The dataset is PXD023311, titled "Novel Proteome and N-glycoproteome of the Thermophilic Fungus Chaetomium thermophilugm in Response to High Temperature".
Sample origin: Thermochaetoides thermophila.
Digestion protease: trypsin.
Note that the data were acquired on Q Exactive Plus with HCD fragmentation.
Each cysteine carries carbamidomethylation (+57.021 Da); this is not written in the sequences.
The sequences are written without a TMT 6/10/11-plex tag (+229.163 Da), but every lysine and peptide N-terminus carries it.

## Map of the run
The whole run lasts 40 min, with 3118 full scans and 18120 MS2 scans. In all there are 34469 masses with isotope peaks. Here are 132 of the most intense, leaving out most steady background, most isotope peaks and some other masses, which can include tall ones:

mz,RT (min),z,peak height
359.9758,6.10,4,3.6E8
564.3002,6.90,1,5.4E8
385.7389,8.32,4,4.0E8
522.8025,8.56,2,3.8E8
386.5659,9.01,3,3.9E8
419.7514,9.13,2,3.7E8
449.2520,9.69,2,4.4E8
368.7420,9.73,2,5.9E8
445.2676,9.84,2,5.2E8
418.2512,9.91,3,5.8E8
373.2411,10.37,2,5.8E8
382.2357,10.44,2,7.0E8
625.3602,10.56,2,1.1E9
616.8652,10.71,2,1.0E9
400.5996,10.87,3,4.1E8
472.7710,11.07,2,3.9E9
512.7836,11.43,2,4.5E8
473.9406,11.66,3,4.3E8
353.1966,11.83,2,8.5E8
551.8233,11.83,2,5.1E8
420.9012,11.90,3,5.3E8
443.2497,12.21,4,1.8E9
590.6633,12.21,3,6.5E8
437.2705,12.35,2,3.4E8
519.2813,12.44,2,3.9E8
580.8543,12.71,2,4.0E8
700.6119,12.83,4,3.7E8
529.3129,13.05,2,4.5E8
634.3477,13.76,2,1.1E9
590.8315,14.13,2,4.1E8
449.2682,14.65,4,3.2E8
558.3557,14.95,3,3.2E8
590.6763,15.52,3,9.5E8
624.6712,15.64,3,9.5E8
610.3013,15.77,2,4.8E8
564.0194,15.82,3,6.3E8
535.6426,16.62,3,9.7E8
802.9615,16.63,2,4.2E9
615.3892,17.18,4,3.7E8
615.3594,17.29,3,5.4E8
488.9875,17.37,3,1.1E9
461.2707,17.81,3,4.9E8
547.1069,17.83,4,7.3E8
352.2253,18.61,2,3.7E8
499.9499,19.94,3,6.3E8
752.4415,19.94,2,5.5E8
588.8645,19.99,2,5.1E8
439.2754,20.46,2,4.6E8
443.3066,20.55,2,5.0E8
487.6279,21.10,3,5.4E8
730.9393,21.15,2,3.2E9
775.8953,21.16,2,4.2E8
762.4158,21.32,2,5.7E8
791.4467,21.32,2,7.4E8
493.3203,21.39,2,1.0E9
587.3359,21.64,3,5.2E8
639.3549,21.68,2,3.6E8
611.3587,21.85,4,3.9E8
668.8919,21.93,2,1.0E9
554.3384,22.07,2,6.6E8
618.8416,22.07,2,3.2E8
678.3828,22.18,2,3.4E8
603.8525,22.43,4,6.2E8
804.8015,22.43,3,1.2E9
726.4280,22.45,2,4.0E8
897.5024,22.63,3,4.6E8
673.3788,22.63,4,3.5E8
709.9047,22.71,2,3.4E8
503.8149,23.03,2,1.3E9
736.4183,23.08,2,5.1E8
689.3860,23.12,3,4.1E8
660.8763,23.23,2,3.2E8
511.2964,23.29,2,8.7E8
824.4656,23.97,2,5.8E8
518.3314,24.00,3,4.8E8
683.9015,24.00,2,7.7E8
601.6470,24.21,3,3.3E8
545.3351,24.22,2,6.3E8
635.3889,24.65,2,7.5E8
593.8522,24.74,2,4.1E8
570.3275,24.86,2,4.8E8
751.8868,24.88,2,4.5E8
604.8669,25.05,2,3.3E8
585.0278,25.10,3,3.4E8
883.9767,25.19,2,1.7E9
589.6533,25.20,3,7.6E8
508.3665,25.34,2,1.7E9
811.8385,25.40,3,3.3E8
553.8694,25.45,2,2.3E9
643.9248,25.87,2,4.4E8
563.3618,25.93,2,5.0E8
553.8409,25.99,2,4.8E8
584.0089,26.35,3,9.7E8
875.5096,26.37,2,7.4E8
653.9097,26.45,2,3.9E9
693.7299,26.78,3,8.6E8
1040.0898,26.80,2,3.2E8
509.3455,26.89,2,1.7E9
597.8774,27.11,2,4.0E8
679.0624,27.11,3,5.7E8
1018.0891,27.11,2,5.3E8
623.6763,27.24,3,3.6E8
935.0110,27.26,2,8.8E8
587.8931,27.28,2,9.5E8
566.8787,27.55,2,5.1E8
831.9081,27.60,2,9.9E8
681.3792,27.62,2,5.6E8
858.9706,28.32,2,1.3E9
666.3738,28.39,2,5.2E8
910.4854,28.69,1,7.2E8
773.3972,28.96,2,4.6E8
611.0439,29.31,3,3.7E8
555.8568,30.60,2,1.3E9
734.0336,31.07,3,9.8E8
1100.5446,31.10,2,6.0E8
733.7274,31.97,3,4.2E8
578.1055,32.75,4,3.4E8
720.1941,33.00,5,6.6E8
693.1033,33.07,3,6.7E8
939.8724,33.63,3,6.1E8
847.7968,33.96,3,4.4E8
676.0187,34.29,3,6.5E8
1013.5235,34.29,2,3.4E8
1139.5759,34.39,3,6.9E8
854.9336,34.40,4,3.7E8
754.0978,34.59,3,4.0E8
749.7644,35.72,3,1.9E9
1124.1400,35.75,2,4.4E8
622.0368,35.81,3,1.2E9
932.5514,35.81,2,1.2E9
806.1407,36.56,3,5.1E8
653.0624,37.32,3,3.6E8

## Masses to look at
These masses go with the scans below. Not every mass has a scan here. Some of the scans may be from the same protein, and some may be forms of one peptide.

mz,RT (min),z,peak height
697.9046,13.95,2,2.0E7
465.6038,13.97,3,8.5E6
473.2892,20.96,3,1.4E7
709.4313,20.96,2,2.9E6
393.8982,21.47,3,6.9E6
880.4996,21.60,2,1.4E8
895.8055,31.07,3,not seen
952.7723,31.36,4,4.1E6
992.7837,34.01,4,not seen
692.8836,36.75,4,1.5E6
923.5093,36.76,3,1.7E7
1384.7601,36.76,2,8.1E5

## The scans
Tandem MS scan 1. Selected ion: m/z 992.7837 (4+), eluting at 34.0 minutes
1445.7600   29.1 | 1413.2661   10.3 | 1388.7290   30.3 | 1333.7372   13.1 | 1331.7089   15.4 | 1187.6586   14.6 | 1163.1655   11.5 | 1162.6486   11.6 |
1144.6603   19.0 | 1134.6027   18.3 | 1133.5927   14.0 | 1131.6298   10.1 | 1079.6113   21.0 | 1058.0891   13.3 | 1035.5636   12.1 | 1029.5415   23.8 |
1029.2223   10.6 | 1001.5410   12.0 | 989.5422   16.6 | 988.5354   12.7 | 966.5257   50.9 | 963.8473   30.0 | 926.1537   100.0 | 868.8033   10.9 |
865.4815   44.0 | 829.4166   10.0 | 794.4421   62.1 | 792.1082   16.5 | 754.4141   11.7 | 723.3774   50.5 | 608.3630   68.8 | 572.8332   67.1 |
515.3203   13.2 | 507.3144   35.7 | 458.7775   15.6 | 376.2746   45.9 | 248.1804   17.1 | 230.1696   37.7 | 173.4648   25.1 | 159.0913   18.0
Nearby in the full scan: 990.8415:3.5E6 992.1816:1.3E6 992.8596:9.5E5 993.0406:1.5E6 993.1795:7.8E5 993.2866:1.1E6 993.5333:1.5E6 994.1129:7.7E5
Putative peptide: KEAEIN(+0.98)GEDPDKVFLTEGDILTAWTMK
Est. probability: 99%
Protein: Uncharacterized protein (CTHT_0003820, G0RZQ7, Chaetomium thermophilum)
Ion assignments: 926.1537 (b19 3+), 608.3630 (y3), 572.8332 (b6 2+), 794.4421 (y4), 966.5257 (y6), 723.3774 (b9 2+), 376.2746 (y1), 865.4815 (y5), 230.1696 (cleaved tag), 507.3144 (y2), 1388.7290 (b19 2+), 963.8473 (b20 3+), 1445.7600 (b9), 1079.6113 (y7), 1144.6603 (b6), 159.0913 (Imm-W), 792.1082 (b15 3+), 458.7775 (b4 2+), 1187.6586 (b15 2+), 515.3203 (b5 2+), 988.5354 (p-NH3 4+), 1001.5410 (b21 3+), 754.4141 (b14 3+), 868.8033 (b17 3+), 829.4166 (b11 2+)

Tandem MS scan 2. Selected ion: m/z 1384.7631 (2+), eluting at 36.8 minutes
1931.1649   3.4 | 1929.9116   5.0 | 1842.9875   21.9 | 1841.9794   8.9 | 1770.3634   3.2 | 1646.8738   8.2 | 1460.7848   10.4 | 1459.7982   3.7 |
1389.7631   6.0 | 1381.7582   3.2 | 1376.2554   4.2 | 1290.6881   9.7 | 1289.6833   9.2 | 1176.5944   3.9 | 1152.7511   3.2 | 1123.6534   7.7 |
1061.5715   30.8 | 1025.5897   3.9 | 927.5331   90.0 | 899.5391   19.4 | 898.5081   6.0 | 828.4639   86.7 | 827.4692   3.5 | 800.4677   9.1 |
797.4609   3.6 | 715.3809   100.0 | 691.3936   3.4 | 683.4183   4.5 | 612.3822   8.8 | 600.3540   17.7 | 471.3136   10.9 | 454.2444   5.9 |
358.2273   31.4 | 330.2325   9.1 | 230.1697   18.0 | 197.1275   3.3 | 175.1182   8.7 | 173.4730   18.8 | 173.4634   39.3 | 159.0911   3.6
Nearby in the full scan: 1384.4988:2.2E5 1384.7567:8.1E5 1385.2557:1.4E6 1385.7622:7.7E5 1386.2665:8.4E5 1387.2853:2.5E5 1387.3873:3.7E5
Putative peptide: QLEDLVPVWAVLDYTNAPLVQR
Est. probability: 99%
Protein: Acetolactate synthase small subunit-like protein (CTHT_0008710, G0S046, Chaetomium thermophilum)
Ion assignments: 715.3809 (b4), 927.5331 (b6), 828.4639 (b5), 358.2273 (b1), 1061.5715 (y9), 899.5391 (a6), 230.1697 (cleaved tag), 600.3540 (b3), 471.3136 (b2), 1290.6881 (y11 13C), 1289.6833 (y11), 330.2325 (a1), 800.4677 (a5), 1841.9794 (y16), 612.3822 (y5), 175.1182 (y1), 1123.6534 (b8), 898.5081 (y8), 454.2444 (int(PVWA)), 683.4183 (y6), 1376.2554 (p-NH3 2+), 1176.5944 (y10), 1459.7982 (y13), 797.4609 (y7), 159.0911 (Imm-W), 197.1275 (int(VP))

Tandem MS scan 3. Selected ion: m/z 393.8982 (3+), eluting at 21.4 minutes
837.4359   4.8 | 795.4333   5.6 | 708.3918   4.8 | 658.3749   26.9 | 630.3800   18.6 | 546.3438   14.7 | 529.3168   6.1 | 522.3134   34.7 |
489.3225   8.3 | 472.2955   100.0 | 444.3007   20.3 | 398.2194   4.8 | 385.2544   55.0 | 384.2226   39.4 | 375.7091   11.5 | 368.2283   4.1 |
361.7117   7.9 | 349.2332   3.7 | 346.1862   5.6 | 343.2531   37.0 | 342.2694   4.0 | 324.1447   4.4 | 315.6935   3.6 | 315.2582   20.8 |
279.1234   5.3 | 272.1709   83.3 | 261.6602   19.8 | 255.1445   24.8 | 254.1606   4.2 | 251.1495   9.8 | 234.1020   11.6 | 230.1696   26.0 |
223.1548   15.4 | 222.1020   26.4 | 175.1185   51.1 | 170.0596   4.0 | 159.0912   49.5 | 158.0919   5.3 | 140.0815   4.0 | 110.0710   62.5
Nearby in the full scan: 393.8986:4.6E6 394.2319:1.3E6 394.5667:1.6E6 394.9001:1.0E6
Putative peptide: IEWHIPR
Est. probability: 99%
Protein: Uncharacterized protein (CTHT_0003820, G0RZQ7, Chaetomium thermophilum)
Ion assignments: 472.2955 (b2), 272.1709 (y2), 110.0710 (Imm-H), 385.2544 (y3), 175.1185 (y1), 159.0912 (Imm-W), 343.2531 (b1), 522.3134 (y4), 658.3749 (b3), 230.1696 (cleaved tag), 255.1445 (y2-NH3), 315.2582 (a1), 444.3007 (a2), 261.6602 (y4 2+), 630.3800 (a3), 223.1548 (int(HI-CO)), 251.1495 (int(HI)), 795.4333 (b4), 346.1862 (y5-NH3 2+), 158.0919 (y1-NH3), 708.3918 (y5), 837.4359 (y6), 398.2194 (b4 2+), 324.1447 (int(WH)), 254.1606 (y2-H2O), 368.2283 (y3-NH3)

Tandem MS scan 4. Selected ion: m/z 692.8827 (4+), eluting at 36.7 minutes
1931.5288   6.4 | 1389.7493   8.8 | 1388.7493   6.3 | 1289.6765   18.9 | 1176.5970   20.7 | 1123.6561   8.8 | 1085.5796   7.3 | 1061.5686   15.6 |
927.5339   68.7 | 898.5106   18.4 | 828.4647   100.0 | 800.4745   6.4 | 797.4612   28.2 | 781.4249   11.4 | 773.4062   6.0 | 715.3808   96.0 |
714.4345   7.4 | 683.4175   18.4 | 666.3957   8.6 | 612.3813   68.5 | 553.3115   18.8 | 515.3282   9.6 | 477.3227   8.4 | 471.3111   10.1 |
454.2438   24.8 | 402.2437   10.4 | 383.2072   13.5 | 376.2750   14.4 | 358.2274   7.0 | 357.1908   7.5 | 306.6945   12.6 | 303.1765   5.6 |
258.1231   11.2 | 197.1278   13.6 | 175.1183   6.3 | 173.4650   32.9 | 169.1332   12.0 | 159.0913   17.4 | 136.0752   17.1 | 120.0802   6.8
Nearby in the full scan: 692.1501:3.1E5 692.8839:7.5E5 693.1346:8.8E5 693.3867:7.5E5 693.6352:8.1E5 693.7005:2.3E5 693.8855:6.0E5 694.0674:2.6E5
Same neutral mass as scan 2, in a different charge state and at about the same time. The peaks in common include that scan's y1, y5, y6, y7, y8, y9, y10 and y11.
Putative peptide: QLEDLVPVWAVLDYTNAPLVQR
Est. probability: 99%
Protein: Acetolactate synthase small subunit-like protein (CTHT_0008710, G0S046, Chaetomium thermophilum)
Ion assignments: 828.4647 (b5), 715.3808 (b4), 927.5339 (b6), 612.3813 (y5), 797.4612 (y7), 454.2438 (int(PVWA)), 1176.5970 (y10), 1289.6765 (y11), 553.3115 (int(PVWAV)), 683.4175 (y6), 898.5106 (y8), 159.0913 (Imm-W), 136.0752 (Imm-Y), 1061.5686 (y9), 197.1278 (int(VP)), 383.2072 (int(PVW)), 306.6945 (y5 2+), 169.1332 (int(VP-CO)), 258.1231 (int(WA)), 402.2437 (y3), 471.3111 (b2), 515.3282 (y4), 1123.6561 (b8), 1389.7493 (y12 13C), 666.3957 (y6-NH3), 357.1908 (int(VWA)), 358.2274 (b1), 800.4745 (a5), 175.1183 (y1), 1388.7493 (y12), 303.1765 (y2)

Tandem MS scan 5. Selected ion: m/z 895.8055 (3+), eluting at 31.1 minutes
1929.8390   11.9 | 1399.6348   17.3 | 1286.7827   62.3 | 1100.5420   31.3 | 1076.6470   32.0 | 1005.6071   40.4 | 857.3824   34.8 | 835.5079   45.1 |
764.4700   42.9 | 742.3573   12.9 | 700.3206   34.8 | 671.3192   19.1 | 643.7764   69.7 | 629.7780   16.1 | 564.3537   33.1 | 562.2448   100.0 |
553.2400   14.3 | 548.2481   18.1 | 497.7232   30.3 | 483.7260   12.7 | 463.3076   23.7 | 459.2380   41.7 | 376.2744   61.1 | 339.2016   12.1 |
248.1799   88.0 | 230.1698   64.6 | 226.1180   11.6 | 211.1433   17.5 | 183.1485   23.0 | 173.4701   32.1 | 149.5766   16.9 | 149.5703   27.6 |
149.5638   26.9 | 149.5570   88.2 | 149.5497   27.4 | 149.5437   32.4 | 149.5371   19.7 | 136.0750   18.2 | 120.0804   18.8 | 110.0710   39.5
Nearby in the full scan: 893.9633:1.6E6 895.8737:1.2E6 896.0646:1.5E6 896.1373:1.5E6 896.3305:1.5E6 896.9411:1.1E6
Putative peptide: NDPDAN(+0.98)HEYLPIAGLASLTSK
Est. probability: 99%
Protein: Aspartate aminotransferase (CTHT_0031520, G0S4M3, Chaetomium thermophilum)
Ion assignments: 562.2448 (b8 2+), 643.7764 (b9 2+), 230.1698 (cleaved tag), 1286.7827 (y11), 376.2744 (y1), 835.5079 (y6), 764.4700 (y5), 459.2380 (b2), 1005.6071 (y8), 110.0710 (Imm-H), 700.3206 (b10 2+), 857.3824 (b6), 564.3537 (y3), 1076.6470 (y9), 497.7232 (b7 2+), 463.3076 (y2), 183.1485 (int(LP-CO)), 671.3192 (b4), 136.0750 (Imm-Y), 211.1433 (int(LP)), 1399.6348 (b10), 553.2400 (b8-H2O 2+), 742.3573 (b5), 339.2016 (int(PIAG))

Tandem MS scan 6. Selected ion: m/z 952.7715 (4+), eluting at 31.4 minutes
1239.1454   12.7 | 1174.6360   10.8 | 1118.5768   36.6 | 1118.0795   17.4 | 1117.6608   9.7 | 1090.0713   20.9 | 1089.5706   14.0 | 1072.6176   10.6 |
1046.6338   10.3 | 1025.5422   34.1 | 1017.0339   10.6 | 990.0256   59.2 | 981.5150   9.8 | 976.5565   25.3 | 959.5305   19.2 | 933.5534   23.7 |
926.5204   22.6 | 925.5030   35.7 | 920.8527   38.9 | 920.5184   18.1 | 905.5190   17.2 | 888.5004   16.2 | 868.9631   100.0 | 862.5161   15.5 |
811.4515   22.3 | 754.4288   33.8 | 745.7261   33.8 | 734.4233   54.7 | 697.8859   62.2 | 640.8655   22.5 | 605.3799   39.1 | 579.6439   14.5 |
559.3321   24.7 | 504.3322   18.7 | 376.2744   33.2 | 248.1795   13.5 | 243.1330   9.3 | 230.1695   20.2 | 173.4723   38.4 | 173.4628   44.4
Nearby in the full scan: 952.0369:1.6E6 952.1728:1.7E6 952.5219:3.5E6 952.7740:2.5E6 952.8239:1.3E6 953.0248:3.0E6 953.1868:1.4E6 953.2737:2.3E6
Putative peptide: none found

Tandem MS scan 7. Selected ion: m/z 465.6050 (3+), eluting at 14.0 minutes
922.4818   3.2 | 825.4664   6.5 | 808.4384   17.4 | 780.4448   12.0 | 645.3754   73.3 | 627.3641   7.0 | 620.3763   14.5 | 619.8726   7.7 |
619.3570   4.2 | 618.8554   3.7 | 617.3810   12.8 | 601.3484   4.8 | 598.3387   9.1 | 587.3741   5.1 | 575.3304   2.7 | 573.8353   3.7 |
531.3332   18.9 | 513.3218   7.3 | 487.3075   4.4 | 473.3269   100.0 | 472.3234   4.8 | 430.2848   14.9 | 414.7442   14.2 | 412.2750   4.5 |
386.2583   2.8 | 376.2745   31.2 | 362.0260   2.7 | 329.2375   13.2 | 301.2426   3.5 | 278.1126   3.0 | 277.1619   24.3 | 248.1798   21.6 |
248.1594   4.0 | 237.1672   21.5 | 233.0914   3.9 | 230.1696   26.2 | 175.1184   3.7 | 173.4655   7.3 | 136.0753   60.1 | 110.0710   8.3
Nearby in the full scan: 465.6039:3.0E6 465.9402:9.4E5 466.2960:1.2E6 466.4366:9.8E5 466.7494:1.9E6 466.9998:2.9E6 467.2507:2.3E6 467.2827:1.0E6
Putative peptide: VTTNYNPK
Est. probability: 99%
Protein: Alpha-1,2-mannosyltransferase-like protein (CTHT_0037130, G0S7Q1, Chaetomium thermophilum)
Ion assignments: 473.3269 (y2), 645.3754 (b4), 136.0753 (Imm-Y), 376.2745 (y1), 230.1696 (cleaved tag), 237.1672 (y2 2+), 531.3332 (b3), 808.4384 (b5), 430.2848 (b2), 329.2375 (b1), 617.3810 (a4), 780.4448 (a5), 513.3218 (b3-H2O), 627.3641 (b4-H2O), 587.3741 (y3), 412.2750 (b2-H2O), 301.2426 (a1), 922.4818 (b6), 278.1126 (int(NY))

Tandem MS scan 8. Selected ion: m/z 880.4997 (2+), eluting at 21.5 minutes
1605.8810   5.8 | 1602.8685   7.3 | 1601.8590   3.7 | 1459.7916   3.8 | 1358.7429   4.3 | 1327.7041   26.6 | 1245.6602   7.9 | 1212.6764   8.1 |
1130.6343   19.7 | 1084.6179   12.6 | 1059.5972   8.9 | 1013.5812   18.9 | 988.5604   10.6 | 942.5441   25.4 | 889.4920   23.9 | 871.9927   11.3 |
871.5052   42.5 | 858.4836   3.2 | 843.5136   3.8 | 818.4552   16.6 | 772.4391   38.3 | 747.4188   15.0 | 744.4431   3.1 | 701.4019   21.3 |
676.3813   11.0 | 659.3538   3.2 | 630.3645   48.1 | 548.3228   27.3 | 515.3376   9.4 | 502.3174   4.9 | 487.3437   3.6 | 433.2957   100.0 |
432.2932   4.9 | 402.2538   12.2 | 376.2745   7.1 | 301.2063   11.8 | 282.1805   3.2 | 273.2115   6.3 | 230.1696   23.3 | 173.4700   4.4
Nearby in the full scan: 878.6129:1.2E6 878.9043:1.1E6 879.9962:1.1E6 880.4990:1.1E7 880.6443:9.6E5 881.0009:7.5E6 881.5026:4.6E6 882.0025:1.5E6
Putative peptide: none found

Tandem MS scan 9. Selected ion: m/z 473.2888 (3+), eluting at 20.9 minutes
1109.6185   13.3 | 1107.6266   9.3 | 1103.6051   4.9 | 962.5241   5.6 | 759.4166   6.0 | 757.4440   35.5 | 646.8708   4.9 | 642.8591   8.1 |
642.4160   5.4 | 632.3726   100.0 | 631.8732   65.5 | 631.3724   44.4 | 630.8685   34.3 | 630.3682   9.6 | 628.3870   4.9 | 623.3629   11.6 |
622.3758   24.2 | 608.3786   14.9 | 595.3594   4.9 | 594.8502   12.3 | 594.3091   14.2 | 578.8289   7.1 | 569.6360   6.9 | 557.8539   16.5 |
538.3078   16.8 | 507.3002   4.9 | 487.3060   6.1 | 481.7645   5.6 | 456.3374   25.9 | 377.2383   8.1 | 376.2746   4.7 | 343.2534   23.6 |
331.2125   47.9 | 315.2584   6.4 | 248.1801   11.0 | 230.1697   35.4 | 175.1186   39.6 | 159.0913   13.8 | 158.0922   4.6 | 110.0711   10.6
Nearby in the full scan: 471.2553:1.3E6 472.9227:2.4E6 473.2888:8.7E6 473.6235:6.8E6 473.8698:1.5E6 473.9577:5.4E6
Putative peptide: LIWDKER
Est. probability: 99%
Protein: Putative phosphate metabolism protein (CTHT_0037950, G0S887, Chaetomium thermophilum)
Ion assignments: 331.2125 (y3 2+), 175.1186 (y1), 757.4440 (b4), 230.1697 (cleaved tag), 456.3374 (b2), 622.3758 (b6 2+), 343.2534 (b1), 538.3078 (y6 2+), 557.8539 (b5 2+), 159.0913 (Imm-W), 315.2584 (a1), 759.4166 (y4-NH3), 962.5241 (y5), 481.7645 (y5 2+), 642.4160 (b3), 158.0922 (y1-NH3)

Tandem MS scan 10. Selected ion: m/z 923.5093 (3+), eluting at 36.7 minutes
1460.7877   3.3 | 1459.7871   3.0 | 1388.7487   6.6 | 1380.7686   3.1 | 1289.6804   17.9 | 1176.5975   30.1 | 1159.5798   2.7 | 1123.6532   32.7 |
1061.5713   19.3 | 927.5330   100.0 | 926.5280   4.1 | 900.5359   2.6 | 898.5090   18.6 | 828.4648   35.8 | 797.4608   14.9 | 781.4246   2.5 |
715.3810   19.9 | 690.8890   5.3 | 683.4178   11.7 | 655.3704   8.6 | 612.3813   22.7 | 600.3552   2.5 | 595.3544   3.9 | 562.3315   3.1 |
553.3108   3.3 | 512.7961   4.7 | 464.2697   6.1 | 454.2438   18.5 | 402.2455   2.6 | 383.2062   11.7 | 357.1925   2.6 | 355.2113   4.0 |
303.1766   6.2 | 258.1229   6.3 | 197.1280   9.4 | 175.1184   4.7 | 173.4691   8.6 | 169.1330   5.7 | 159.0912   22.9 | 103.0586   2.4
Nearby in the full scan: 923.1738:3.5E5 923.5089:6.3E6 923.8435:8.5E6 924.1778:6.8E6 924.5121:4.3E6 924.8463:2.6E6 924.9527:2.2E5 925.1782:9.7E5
The same neutral mass as scan 4, at another charge and at about the same time. Recurring here: scan 4's y5, y6, y7, y8, y9, y10, y11 and y12.
Putative peptide: QLEDLVPVWAVLDYTNAPLVQR
Est. probability: 99%
Protein: Acetolactate synthase small subunit-like protein (CTHT_0008710, G0S046, Chaetomium thermophilum)
Ion assignments: 927.5330 (b6), 828.4648 (b5), 1123.6532 (b8), 1176.5975 (y10), 159.0912 (Imm-W), 612.3813 (y5), 715.3810 (b4), 1061.5713 (y9), 898.5090 (y8), 454.2438 (int(PVWA)), 1289.6804 (y11), 797.4608 (y7), 383.2062 (int(PVW)), 683.4178 (y6), 197.1280 (int(VP)), 1388.7487 (y12), 258.1229 (int(WA)), 303.1766 (y2), 169.1330 (int(VP-CO)), 175.1184 (y1), 595.3544 (y5-NH3), 553.3108 (int(PVWAV)), 1460.7877 (y13 13C), 1380.7686 (b10), 1459.7871 (y13), 1159.5798 (y10-NH3), 402.2455 (y3), 357.1925 (int(VWA)), 600.3552 (b3)

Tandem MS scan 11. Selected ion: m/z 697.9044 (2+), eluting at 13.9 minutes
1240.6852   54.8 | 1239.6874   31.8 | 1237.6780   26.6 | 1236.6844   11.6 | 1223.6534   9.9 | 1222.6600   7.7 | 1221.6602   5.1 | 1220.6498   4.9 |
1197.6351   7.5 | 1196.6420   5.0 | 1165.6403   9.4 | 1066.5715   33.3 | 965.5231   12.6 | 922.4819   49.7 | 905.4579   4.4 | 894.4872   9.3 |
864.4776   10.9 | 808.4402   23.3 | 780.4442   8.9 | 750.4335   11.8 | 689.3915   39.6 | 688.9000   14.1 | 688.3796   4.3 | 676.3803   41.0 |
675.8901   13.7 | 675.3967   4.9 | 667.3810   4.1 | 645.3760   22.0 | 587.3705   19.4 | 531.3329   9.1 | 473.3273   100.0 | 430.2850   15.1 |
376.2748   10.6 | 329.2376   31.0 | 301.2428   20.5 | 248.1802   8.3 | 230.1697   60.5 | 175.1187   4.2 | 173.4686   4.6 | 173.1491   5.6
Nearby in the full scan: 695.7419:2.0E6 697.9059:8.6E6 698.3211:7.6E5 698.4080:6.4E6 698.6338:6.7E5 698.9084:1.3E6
Same neutral mass as scan 7, at another charge and at about the same time. The peaks in common include scan 7's b2, b3, b4, b5, b6, y1, y2 and y3.
Putative peptide: VTTNYNPK
Est. probability: 99%
Protein: Alpha-1,2-mannosyltransferase-like protein (CTHT_0037130, G0S7Q1, Chaetomium thermophilum)
Ion assignments: 473.3273 (y2), 230.1697 (cleaved tag), 922.4819 (b6), 689.3915 (p-NH3 2+), 1066.5715 (y7), 329.2376 (b1), 808.4402 (b5), 645.3760 (b4), 301.2428 (a1), 587.3705 (y3), 430.2850 (b2), 688.9000 (p-H2O 2+), 965.5231 (y6), 750.4335 (y4), 864.4776 (y5), 376.2748 (y1), 894.4872 (a6), 531.3329 (b3), 780.4442 (a5), 905.4579 (b6-NH3)

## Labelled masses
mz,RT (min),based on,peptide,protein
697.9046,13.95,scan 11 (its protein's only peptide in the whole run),VTTNYNPK,"Alpha-1,2-mannosyltransferase-like protein (G0S7Q1) (rests on one peptide)"
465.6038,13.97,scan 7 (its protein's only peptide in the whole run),VTTNYNPK,"Alpha-1,2-mannosyltransferase-like protein (G0S7Q1) (rests on one peptide)"
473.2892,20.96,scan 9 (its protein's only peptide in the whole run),LIWDKER,Putative phosphate metabolism protein (G0S887) (rests on one peptide)
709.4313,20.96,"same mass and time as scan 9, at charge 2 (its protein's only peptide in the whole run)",LIWDKER,Putative phosphate metabolism protein (G0S887) (rests on one peptide)
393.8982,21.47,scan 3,IEWHIPR,Uncharacterized protein (G0RZQ7)
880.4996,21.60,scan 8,no label,-
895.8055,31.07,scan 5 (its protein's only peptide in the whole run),NDPDAN(+0.98)HEYLPIAGLASLTSK,Aspartate aminotransferase (G0S4M3) (rests on one peptide)
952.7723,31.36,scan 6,no label,-
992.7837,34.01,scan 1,KEAEIN(+0.98)GEDPDKVFLTEGDILTAWTMK,Uncharacterized protein (G0RZQ7)
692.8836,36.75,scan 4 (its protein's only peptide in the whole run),QLEDLVPVWAVLDYTNAPLVQR,Acetolactate synthase small subunit-like protein (G0S046) (rests on one peptide)
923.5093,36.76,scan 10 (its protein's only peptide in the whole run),QLEDLVPVWAVLDYTNAPLVQR,Acetolactate synthase small subunit-like protein (G0S046) (rests on one peptide)
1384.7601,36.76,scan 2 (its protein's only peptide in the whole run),QLEDLVPVWAVLDYTNAPLVQR,Acetolactate synthase small subunit-like protein (G0S046) (rests on one peptide)

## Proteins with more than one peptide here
- Scans 1 and 3: 2 peptides of Uncharacterized protein (CTHT_0003820, G0RZQ7, Chaetomium thermophilum). These scans cover residues 81-87 and 280-306 of its 479 residues.